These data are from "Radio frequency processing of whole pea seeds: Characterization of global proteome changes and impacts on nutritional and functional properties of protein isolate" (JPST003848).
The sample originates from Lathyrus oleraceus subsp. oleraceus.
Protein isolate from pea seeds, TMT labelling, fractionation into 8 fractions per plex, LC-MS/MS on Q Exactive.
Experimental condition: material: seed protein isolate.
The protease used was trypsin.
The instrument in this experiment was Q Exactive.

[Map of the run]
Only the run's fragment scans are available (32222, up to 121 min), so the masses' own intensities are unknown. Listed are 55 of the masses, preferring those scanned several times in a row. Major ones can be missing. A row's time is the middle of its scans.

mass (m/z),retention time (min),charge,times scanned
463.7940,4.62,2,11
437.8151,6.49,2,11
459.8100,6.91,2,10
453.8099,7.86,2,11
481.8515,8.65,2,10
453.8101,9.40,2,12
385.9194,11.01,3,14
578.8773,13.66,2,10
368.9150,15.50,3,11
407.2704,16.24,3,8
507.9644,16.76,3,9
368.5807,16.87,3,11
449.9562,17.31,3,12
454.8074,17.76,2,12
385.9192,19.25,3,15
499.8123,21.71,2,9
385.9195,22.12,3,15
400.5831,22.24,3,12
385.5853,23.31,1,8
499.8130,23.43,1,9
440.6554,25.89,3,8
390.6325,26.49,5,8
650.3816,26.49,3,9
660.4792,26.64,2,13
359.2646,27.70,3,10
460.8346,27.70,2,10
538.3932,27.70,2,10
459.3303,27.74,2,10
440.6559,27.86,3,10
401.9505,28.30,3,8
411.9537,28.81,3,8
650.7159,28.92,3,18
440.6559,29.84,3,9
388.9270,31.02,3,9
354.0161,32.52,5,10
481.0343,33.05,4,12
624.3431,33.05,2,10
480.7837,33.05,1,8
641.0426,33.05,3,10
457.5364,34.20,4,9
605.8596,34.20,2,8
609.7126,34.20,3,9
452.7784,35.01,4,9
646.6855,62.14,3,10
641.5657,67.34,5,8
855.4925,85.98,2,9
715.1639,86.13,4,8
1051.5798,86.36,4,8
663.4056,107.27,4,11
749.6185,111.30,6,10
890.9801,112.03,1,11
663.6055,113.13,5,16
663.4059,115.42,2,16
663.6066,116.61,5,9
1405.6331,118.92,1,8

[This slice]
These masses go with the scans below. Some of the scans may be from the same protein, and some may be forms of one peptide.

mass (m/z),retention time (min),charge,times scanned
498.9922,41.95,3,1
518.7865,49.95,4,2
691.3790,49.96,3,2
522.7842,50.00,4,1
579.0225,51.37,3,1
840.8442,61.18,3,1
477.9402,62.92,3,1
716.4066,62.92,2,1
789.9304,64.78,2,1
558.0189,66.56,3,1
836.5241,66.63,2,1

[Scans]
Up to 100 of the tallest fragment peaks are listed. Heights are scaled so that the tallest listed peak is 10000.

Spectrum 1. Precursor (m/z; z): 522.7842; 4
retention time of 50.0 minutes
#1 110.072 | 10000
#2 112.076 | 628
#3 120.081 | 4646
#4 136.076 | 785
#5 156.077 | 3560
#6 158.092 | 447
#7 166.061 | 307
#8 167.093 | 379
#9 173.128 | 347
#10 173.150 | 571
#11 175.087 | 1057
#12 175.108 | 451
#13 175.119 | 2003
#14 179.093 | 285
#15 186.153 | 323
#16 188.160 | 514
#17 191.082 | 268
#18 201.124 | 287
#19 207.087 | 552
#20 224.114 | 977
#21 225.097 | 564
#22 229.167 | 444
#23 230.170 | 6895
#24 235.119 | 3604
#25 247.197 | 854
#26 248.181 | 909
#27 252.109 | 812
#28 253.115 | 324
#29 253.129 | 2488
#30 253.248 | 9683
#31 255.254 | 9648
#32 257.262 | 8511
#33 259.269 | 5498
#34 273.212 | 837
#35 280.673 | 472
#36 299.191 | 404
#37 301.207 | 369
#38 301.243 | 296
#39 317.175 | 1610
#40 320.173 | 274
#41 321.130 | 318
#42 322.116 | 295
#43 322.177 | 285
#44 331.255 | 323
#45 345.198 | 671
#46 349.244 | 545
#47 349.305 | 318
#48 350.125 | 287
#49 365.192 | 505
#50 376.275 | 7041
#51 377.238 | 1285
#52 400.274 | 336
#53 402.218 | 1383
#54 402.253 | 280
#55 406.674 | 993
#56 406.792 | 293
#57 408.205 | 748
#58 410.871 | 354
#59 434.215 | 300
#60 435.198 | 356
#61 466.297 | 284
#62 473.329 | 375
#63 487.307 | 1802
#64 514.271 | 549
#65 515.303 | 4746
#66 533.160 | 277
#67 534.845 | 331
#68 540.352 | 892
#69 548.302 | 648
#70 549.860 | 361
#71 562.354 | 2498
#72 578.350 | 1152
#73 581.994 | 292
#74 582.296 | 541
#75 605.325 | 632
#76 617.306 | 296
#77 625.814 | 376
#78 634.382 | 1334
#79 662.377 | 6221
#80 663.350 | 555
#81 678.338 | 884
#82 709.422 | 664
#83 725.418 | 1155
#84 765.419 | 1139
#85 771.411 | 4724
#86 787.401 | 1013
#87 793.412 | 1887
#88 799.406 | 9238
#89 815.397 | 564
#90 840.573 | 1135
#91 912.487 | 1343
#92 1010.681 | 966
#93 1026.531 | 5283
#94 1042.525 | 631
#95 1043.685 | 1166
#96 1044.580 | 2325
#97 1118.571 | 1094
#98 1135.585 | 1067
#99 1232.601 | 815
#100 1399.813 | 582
Labelled peaks: immonium H (110.072), immonium F (120.081), cleaved tag (230.170), GGH internal (252.109), a1 (349.244), HIN internal (365.192), y1 (376.275), b1 (377.238), b3 (548.302), y2 (578.350), b9 2+ (582.296), b4 (605.325), b10-NH3 2+ (617.306), b10 2+ (625.814), y3 (725.418), a6 (771.411), b6 (799.406), b7 (912.487), b8 (1026.531), y6-H2O (1044.580), b10-H2O (1232.601)
Sequence: (+229.16)-FNGGGHINHSIFW(+15.99)K(+229.16)
Match confidence: tentative
Runners-up: (+229.16)-FNGGGHINH(+15.99)SIFWK(+229.16) - speculative
The peaks do not settle the modification site.
Source protein: Superoxide dismutase (KIW84_052142, A0A9D5AH16), if the peptide is right

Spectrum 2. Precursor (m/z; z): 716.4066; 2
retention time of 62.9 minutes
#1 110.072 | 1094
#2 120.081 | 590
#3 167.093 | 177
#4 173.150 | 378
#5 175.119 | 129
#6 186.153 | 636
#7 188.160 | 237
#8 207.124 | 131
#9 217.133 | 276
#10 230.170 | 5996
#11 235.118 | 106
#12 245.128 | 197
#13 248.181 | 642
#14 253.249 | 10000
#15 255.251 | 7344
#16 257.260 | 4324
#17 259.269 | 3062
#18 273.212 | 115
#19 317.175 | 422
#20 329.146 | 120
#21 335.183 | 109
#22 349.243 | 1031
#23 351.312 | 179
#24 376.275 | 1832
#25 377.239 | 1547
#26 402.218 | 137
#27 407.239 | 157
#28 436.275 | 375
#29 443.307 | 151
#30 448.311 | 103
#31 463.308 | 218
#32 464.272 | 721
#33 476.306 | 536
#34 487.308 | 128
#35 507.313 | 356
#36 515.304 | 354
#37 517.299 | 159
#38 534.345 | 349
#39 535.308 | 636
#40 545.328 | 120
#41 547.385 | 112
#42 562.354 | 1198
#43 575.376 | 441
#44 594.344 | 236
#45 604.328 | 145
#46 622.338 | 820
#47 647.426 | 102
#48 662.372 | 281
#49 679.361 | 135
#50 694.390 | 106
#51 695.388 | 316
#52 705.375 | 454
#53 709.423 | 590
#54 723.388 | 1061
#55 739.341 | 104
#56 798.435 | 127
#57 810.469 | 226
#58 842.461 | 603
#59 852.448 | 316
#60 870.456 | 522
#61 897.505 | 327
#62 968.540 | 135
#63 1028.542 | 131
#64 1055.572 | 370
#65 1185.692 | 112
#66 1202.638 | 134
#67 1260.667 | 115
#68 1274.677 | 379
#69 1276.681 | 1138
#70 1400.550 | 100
Labelled peaks: immonium F (120.081), cleaved tag (230.170), a1 (349.243), y1 (376.275), b1 (377.239), a2 (436.275), b2 (464.272), a3 (507.313), b3-H2O (517.299), b3 (535.308), y2-NH3 (545.328), y2 (562.354), a4 (594.344), b4-H2O (604.328), b4 (622.338), a5 (695.388), b5-H2O (705.375), y3 (709.423), b5 (723.388), y4 (810.469), a6 (842.461), b6-H2O (852.448), b6 (870.456), y5 (897.505), y6 (968.540), y7 (1055.572)
Sequence: (+229.16)-FSASTFWK(+229.16)
Match confidence: firm
Source protein: Oxalate--CoA ligase (KIW84_012863, A0A9D5GWX9)

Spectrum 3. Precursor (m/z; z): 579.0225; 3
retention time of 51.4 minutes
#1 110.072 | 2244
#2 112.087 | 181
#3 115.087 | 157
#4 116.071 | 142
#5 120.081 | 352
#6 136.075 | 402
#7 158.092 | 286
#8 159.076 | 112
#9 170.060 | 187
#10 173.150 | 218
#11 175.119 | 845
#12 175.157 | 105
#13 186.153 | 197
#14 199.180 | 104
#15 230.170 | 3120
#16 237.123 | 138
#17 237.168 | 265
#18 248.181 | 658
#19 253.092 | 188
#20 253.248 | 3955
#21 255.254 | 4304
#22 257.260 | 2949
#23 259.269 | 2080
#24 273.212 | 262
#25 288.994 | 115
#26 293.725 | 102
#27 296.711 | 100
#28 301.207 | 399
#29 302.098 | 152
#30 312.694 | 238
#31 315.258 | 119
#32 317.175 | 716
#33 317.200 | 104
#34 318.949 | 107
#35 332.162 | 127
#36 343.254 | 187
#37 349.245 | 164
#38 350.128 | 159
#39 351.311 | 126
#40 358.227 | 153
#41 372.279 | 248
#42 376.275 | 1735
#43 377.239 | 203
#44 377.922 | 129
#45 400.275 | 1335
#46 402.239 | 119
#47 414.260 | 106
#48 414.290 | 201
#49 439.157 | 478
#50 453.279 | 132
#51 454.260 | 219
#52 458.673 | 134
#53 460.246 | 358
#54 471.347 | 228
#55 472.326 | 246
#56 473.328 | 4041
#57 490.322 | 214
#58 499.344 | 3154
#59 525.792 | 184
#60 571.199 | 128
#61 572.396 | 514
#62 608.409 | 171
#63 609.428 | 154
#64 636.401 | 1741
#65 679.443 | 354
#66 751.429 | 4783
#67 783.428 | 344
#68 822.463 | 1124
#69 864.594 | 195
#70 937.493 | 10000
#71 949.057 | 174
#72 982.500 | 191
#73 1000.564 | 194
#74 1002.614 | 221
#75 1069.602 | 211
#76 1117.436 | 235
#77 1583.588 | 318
Labelled peaks: immonium H (110.072), cleaved tag (230.170), y2 2+ (237.168), HD internal (253.092), a1 (273.212), b1 (301.207), DAD internal (302.098), a2 (372.279), y1 (376.275), b2 (400.275), HDAD internal (439.157), b7-H2O 2+ (460.246), a3 (471.347), y2 (473.328), b3 (499.344), b8 2+ (525.792), y3 (572.396), a4 (608.409), b4 (636.401), b5 (751.429), b6 (822.463), b7 (937.493)
Sequence: (+229.16)-AVVHDADLIVPK(+229.16)
Match confidence: firm
Source protein: ABA-responsive protein ABR18 (Q06930)

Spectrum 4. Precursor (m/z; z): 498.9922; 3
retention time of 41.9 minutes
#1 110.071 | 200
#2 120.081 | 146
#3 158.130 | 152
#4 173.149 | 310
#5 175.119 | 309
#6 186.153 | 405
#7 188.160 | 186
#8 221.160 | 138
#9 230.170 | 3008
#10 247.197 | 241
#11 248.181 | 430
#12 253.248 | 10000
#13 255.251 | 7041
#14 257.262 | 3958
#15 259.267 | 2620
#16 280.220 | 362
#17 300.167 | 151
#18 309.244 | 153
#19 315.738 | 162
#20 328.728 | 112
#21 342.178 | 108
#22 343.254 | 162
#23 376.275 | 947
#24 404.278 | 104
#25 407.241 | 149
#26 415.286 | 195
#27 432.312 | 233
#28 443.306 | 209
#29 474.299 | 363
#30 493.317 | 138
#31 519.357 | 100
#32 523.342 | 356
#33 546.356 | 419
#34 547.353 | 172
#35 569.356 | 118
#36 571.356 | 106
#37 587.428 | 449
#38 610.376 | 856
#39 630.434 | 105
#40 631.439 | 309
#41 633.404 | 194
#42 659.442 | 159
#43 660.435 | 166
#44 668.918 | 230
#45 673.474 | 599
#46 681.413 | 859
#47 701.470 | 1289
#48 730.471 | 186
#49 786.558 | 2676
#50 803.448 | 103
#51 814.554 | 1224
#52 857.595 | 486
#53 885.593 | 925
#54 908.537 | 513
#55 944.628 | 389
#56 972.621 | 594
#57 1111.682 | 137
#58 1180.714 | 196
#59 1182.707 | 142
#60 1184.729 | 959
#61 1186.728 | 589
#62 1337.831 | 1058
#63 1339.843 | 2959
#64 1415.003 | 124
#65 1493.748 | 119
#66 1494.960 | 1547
Labelled peaks: immonium F (120.081), cleaved tag (230.170), y1 (376.275), precursor-NH3 3+ (493.317), y2 (523.342), b1 (587.428), y3 (610.376), a2 (673.474), y4 (681.413), b2 (701.470), a3 (786.558), b3 (814.554), a4 (857.595), b4 (885.593), y6 (908.537), a5 (944.628), b5 (972.621), precursor (1494.960)
Sequence: (+229.16)-K(+229.16)NLASFK(+229.16)
Match confidence: firm
Source protein: Oxalate--CoA ligase (KIW84_012863, A0A9D5GWX9)

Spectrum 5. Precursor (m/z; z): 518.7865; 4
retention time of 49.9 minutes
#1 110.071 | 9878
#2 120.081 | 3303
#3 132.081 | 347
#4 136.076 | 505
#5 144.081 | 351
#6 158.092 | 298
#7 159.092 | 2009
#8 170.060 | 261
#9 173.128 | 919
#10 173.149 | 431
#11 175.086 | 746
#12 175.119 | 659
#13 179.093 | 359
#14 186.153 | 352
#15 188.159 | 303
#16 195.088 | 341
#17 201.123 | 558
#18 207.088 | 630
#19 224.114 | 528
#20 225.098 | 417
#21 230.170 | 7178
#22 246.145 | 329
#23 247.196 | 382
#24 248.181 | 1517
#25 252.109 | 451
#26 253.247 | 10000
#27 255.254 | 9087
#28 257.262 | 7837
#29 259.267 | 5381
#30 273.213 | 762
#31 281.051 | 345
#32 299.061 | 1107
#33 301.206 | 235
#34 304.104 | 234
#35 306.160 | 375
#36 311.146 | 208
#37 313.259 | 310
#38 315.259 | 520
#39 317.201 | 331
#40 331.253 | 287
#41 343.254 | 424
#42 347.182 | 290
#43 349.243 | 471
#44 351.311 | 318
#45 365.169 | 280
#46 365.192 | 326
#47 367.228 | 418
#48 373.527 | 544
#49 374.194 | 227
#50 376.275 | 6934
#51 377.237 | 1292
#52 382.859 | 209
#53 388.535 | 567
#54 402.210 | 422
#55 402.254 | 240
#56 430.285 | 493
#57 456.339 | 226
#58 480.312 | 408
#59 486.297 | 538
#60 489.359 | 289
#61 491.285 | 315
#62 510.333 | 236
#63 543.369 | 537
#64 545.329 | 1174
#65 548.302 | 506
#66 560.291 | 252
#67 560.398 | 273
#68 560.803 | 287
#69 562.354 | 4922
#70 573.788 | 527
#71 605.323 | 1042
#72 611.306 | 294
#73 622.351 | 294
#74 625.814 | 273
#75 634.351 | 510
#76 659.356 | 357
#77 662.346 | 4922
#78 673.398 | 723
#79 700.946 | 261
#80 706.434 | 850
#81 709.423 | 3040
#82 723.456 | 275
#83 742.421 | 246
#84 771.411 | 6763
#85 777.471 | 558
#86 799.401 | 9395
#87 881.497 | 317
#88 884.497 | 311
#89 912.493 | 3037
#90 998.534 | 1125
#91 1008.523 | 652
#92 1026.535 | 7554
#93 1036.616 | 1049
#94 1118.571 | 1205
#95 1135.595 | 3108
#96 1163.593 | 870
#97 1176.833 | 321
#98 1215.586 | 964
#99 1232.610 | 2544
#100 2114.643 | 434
Labelled peaks: immonium H (110.071), immonium F (120.081), immonium W (159.092), SI-CO internal (173.128), GH internal (195.088), SI internal (201.123), HS-H2O internal (207.088), NH-CO internal (224.114), HS internal (225.098), cleaved tag (230.170), NH internal (252.109), a1 (349.243), HIN internal (365.192), y1 (376.275), b1 (377.237), b9 3+ (388.535), b2 (491.285), y2-NH3 (545.329), b3 (548.302), y2 (562.354), b9-NH3 2+ (573.788), b4 (605.323), b10 2+ (625.814), a5 (634.351), b5 (662.346), y3 (709.423), a6 (771.411), b6 (799.401), a7 (884.497), b7 (912.493), a8 (998.534), b8-H2O (1008.523), b8 (1026.535), a9 (1135.595), b9 (1163.593), b10-H2O (1232.610)
Sequence: (+229.16)-FNGGGHINHSIFWK(+229.16)
Match confidence: firm
Source protein: Superoxide dismutase (KIW84_052142, A0A9D5AH16)

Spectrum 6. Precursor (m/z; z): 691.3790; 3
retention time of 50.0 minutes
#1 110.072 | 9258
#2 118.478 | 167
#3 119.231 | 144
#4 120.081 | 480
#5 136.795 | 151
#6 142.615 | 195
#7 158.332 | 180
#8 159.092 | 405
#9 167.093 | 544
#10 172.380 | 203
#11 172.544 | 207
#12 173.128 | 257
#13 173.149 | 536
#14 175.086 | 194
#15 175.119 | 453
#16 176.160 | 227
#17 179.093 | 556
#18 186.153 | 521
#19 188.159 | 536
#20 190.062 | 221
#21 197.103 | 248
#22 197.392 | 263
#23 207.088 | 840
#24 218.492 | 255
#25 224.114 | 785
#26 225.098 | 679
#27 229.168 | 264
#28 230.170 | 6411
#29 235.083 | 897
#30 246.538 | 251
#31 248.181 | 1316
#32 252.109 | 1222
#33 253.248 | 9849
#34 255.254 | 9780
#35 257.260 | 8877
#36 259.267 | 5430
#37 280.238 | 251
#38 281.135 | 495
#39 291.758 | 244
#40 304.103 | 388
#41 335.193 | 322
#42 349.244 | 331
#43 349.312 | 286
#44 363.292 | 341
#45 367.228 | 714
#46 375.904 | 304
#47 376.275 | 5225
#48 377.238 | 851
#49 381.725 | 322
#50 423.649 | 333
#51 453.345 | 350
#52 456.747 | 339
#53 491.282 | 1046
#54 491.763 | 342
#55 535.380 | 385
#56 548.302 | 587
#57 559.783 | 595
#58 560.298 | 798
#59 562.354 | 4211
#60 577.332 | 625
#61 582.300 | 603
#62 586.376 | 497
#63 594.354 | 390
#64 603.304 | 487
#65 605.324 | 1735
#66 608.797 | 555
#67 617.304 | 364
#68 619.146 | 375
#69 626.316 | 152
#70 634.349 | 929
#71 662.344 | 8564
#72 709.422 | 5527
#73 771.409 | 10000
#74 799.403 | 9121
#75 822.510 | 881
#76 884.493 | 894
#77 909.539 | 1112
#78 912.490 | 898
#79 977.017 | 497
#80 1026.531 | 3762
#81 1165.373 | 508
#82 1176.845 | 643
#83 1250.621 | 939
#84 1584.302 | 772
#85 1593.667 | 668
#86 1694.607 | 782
The same neutral mass as scan 5, at another charge and at about the same time. Recurring here: that scan's b4, b5, b6, b7, b8, y1, y2 and y3.
Labelled peaks: immonium H (110.072), immonium F (120.081), immonium W (159.092), HS-CO internal (197.103), HS-H2O internal (207.088), NH-CO internal (224.114), HS internal (225.098), cleaved tag (230.170), NH internal (252.109), a1 (349.244), y1 (376.275), b1 (377.238), b7 2+ (456.747), b2 (491.282), b3 (548.302), y2 (562.354), a4 (577.332), b9 2+ (582.300), b4 (605.324), b10-NH3 2+ (617.304), a5 (634.349), b5 (662.344), y3 (709.422), a6 (771.409), b6 (799.403), y4 (822.510), a7 (884.493), y5 (909.539), b7 (912.490), b8 (1026.531), b10 (1250.621)
Sequence: (+229.16)-FNGGGHINHSIFWK(+229.16)
Match confidence: firm
Source protein: Superoxide dismutase (KIW84_052142, A0A9D5AH16)

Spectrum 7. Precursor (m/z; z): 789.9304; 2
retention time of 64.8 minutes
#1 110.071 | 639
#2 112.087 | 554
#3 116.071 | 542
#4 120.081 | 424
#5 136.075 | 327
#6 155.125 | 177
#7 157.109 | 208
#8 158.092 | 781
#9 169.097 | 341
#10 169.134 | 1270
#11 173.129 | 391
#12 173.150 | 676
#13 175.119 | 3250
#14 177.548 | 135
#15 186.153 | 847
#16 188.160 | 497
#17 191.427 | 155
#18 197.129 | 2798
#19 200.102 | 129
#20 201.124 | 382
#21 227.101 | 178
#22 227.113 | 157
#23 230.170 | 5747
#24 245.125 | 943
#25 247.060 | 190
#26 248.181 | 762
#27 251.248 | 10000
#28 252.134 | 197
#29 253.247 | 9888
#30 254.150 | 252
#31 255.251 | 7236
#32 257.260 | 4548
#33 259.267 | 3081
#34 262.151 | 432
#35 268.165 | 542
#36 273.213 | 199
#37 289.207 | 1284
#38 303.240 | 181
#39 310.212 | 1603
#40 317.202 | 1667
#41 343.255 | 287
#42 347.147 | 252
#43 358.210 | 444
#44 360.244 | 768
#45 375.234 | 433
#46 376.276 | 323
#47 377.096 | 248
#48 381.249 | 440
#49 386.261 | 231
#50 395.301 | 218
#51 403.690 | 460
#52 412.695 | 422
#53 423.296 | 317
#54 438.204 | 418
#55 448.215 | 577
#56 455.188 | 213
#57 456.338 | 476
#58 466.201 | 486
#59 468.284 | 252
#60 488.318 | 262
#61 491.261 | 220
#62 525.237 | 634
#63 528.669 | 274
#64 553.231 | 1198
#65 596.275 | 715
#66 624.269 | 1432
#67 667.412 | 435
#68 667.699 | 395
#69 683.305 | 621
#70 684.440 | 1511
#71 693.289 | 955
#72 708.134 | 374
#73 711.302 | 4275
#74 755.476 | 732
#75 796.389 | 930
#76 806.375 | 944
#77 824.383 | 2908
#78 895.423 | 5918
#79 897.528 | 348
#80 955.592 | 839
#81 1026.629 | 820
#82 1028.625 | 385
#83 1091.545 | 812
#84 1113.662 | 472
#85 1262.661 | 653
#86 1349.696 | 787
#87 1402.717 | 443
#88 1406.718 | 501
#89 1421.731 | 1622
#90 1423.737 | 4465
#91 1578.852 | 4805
Labelled peaks: immonium R-NH3 (112.087), y1-H2O (157.109), y1-NH3 (158.092), y1 (175.119), cleaved tag (230.170), y2-NH3 (245.125), y2 (262.151), APV internal (268.165), a1 (289.207), PVI internal (310.212), b1 (317.202), y3-NH3 (358.210), y3 (375.234), LAPV internal (381.249), PVIL internal (423.296), a2 (438.204), b2 (466.201), y4 (488.318), a3 (525.237), b3 (553.231), a4 (596.275), b4 (624.269), y6-NH3 (667.412), a5 (683.305), y6 (684.440), b5-H2O (693.289), b5 (711.302), y7 (755.476), a6 (796.389), b6-H2O (806.375), b6 (824.383), b7 (895.423), y9 (955.592), y10 (1026.629), b9 (1091.545), y11 (1113.662), y12 (1262.661), precursor (1578.852)
Sequence: [+229.1629]-SC[+45.9877]SASLAPVILSR
Match confidence: good
Source protein: Oxalate--CoA ligase (KIW84_012863, A0A9D5GWX9)

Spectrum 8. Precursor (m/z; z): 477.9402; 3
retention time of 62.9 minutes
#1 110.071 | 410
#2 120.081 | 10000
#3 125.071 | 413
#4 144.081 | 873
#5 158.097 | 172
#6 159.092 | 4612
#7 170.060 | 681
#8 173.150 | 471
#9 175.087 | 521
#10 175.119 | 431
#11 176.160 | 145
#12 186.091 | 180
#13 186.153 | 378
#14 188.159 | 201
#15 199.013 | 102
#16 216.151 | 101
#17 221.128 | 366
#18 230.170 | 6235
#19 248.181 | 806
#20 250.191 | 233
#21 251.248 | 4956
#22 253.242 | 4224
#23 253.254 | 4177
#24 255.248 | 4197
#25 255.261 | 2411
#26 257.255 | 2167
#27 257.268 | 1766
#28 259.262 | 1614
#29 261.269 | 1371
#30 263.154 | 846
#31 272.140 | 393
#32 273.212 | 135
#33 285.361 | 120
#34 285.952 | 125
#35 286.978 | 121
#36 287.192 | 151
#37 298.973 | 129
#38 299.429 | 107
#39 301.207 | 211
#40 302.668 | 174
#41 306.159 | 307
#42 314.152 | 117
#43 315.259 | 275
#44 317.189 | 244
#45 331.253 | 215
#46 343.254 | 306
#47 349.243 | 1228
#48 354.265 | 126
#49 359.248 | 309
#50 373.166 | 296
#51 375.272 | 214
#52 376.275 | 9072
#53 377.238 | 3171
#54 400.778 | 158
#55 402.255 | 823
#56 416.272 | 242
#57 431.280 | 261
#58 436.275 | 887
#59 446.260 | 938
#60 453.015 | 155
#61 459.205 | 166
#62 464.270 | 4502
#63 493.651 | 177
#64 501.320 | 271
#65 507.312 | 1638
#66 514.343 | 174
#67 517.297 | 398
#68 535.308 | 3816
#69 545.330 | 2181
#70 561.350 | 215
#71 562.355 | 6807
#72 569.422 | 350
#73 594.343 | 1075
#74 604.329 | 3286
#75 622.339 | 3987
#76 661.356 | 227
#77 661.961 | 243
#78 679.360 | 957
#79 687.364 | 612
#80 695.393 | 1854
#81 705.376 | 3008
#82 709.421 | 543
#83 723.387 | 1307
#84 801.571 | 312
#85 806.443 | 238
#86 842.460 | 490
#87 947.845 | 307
The same neutral mass as scan 2, at another charge and at about the same time. Recurring here: scan 2's b1, b2, b3, b4, b5, y1, y2 and y3.
Labelled peaks: immonium F (120.081), immonium W (159.092), cleaved tag (230.170), a1 (349.243), y1-NH3 (359.248), y1 (376.275), b1 (377.238), a2 (436.275), b2-H2O (446.260), b2 (464.270), a3 (507.312), b3-H2O (517.297), b3 (535.308), y2-NH3 (545.330), y2 (562.355), a4 (594.343), b4-H2O (604.329), b4 (622.339), a5 (695.393), b5-H2O (705.376), y3 (709.421), b5 (723.387)
Sequence: (+229.16)-FSASTFWK(+229.16)
Match confidence: firm
Source protein: Oxalate--CoA ligase (KIW84_012863, A0A9D5GWX9)

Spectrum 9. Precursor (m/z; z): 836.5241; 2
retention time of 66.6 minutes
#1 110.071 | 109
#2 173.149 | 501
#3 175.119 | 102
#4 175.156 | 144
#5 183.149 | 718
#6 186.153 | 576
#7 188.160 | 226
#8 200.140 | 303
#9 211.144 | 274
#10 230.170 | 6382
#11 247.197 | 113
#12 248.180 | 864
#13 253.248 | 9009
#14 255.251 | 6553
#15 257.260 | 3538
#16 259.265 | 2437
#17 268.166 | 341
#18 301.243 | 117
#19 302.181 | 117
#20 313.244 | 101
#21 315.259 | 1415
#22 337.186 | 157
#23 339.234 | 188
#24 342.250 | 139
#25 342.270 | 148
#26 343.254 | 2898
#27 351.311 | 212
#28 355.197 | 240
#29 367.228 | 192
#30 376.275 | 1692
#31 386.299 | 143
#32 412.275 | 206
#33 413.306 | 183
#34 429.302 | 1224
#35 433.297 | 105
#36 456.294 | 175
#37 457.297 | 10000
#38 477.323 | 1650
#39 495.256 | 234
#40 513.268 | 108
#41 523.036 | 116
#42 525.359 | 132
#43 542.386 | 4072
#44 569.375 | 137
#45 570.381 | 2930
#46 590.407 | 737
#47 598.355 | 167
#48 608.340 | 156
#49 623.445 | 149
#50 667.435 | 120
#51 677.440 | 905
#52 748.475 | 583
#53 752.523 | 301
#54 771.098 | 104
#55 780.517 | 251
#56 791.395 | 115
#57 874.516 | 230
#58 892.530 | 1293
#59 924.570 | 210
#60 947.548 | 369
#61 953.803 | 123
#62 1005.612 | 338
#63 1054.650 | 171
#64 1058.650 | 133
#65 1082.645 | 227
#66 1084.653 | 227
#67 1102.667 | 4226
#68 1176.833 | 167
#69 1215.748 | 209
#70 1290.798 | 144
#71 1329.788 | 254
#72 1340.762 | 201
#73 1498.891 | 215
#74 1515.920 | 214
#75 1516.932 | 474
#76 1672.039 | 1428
Labelled peaks: IP-CO internal (183.149), IP internal (211.144), cleaved tag (230.170), PLG internal (268.166), a1 (315.259), b1 (343.254), PLGS internal (355.197), y1 (376.275), a2 (429.302), b2 (457.297), y2 (477.323), PLGSAS internal (513.268), a3 (542.386), b3 (570.381), y3 (590.407), b4 (667.435), y4 (677.440), y5 (748.475), a5 (752.523), b5 (780.517), y7-H2O (874.516), y7 (892.530), b7 (924.570), y8 (1005.612), a9 (1054.650), b9 (1082.645), y9-H2O (1084.653), y9 (1102.667), y10 (1215.748), y11 (1329.788), precursor (1672.039)
Sequence: (+229.16)-LNIPLGSASLTK(+229.16)
Match confidence: firm
Source protein: Oxalate--CoA ligase (KIW84_012863, A0A9D5GWX9)

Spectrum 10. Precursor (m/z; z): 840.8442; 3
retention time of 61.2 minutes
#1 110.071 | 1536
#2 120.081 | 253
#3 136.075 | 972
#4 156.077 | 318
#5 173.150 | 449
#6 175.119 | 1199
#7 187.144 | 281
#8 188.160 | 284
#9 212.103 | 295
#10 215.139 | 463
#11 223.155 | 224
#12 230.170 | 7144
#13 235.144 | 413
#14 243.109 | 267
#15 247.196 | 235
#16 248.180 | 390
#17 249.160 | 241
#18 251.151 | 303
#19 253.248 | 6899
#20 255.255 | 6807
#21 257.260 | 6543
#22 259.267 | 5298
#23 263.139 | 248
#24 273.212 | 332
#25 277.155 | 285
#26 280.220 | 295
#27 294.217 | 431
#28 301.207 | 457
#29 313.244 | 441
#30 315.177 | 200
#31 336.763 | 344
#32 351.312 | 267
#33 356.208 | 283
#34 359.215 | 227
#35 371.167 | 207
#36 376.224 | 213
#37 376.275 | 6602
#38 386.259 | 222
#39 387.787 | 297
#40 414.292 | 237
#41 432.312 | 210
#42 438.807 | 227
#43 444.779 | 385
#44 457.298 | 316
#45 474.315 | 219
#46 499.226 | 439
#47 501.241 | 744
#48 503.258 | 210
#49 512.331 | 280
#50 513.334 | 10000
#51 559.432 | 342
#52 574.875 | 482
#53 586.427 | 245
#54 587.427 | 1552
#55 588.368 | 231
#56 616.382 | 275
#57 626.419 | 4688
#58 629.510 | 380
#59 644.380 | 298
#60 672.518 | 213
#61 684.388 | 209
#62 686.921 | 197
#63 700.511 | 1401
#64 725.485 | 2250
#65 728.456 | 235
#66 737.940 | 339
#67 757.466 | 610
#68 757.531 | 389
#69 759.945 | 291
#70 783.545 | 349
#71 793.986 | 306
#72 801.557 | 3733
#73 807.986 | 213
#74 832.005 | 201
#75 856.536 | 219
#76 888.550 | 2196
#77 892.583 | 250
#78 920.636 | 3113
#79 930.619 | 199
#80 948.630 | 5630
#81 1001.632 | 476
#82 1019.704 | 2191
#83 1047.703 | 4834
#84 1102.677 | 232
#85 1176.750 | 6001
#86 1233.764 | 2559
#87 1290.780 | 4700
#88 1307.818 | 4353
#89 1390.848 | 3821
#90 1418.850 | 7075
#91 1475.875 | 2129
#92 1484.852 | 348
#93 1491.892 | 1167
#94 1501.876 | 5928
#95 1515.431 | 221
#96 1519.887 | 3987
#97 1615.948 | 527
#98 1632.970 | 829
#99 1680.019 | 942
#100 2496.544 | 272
Labelled peaks: immonium H (110.071), immonium F (120.081), immonium Y (136.075), LT-CO internal (187.144), LT internal (215.139), LH-CO internal (223.155), cleaved tag (230.170), YV-CO internal (235.144), GGQ internal (243.109), LY-CO internal (249.160), LH internal (251.151), YV internal (263.139), LY internal (277.155), b1 2+ (294.217), LYV internal (376.224), y1 (376.275), y5 2+ (444.779), y2 (513.334), a1 (559.432), b1 (587.427), y3 (626.419), y9 2+ (644.380), a2 (672.518), b2 (700.511), y4 (725.485), b3-H2O (783.545), b3 (801.557), b11-H2O 2+ (807.986), y5 (888.550), a4 (920.636), b4-H2O (930.619), b4 (948.630), y6 (1001.632), a5 (1019.704), b5 (1047.703), y7 (1102.677), b7 (1233.764), b8 (1290.780), a9 (1390.848), b9 (1418.850), a10 (1491.892), b10-H2O (1501.876), b10 (1519.887), b11-NH3 (1615.948), b11 (1632.970)
Sequence: (+229.16)-K(+229.16)LTFVEGGQTLYVLHK(+229.16)
Match confidence: firm
Source protein: ABA-responsive protein ABR18 (Q06930)

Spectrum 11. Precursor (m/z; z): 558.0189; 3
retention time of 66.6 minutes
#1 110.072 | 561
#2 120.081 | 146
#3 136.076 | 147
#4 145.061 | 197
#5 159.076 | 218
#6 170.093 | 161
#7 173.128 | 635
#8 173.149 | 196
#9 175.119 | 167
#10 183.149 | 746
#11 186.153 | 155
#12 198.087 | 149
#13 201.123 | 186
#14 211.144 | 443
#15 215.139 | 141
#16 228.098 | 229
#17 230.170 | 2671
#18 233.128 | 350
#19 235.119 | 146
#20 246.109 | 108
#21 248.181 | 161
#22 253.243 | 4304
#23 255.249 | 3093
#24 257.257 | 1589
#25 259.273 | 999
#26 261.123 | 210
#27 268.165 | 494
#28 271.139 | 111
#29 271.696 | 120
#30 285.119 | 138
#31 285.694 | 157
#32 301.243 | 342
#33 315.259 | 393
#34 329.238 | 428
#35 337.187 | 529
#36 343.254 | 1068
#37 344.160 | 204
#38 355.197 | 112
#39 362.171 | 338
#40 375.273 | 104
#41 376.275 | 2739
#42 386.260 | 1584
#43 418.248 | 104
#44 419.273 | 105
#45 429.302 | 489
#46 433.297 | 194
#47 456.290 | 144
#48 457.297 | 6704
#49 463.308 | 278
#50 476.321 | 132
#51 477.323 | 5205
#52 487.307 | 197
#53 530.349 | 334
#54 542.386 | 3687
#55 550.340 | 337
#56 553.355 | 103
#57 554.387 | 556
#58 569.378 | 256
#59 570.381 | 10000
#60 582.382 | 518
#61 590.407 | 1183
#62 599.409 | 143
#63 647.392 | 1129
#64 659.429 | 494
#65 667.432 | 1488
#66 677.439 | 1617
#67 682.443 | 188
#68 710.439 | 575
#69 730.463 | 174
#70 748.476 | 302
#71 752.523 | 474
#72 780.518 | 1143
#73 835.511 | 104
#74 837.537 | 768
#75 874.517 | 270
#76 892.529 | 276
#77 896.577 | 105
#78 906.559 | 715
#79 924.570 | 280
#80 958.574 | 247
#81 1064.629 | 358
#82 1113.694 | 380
The same neutral mass as scan 9, in a different charge state and at about the same time. The peaks in common include scan 9's b5, b7, y1, y2, y3, y4, y5 and y7.
Labelled peaks: GS internal (145.061), SA internal (159.076), SL-CO internal (173.128), IP-CO internal (183.149), SL internal (201.123), IP internal (211.144), LT internal (215.139), SAS-H2O internal (228.098), cleaved tag (230.170), SAS internal (246.109), PLG internal (268.165), a1 (315.259), b1 (343.254), PLGS internal (355.197), y1 (376.275), a2 (429.302), b2 (457.297), y2 (477.323), a3 (542.386), b3-NH3 (553.355), b3 (570.381), y3 (590.407), y4-H2O (659.429), b4 (667.432), y4 (677.439), y5-H2O (730.463), y5 (748.476), a5 (752.523), b5 (780.518), y6 (835.511), b6 (837.537), y7-H2O (874.517), y7 (892.529), a7 (896.577), b7-H2O (906.559), b7 (924.570), b9-H2O (1064.629)
Sequence: (+229.16)-LNIPLGSASLTK(+229.16)
Match confidence: firm
Source protein: Oxalate--CoA ligase (KIW84_012863, A0A9D5GWX9)

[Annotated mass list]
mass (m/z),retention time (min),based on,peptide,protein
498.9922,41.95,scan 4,(+229.16)-K(+229.16)NLASFK(+229.16),Oxalate--CoA ligase (A0A9D5GWX9)
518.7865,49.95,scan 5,(+229.16)-FNGGGHINHSIFWK(+229.16),Superoxide dismutase (A0A9D5AH16)
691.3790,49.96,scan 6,(+229.16)-FNGGGHINHSIFWK(+229.16),Superoxide dismutase (A0A9D5AH16)
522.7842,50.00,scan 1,(+229.16)-FNGGGHINHSIFW(+15.99)K(+229.16) (uncertain),"Superoxide dismutase (A0A9D5AH16), if the peptide is right"
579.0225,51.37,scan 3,(+229.16)-AVVHDADLIVPK(+229.16),ABA-responsive protein ABR18 (Q06930)
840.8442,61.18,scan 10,(+229.16)-K(+229.16)LTFVEGGQTLYVLHK(+229.16),ABA-responsive protein ABR18 (Q06930)
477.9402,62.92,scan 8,(+229.16)-FSASTFWK(+229.16),Oxalate--CoA ligase (A0A9D5GWX9)
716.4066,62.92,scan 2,(+229.16)-FSASTFWK(+229.16),Oxalate--CoA ligase (A0A9D5GWX9)
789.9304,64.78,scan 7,[+229.1629]-SC[+45.9877]SASLAPVILSR,Oxalate--CoA ligase (A0A9D5GWX9)
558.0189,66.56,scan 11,(+229.16)-LNIPLGSASLTK(+229.16),Oxalate--CoA ligase (A0A9D5GWX9)
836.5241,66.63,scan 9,(+229.16)-LNIPLGSASLTK(+229.16),Oxalate--CoA ligase (A0A9D5GWX9)

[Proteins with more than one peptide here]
- Scans 2, 4, 7, 8, 9 and 11: 4 peptides of Oxalate--CoA ligase (KIW84_012863, A0A9D5GWX9). These scans cover residues 124-135, 247-254, 294-306 and 483-489 of its 521 residues.
- Scans 3 and 10: 2 peptides of ABA-responsive protein ABR18 (Q06930). These scans cover residues 22-33 and 55-70 of its 158 residues.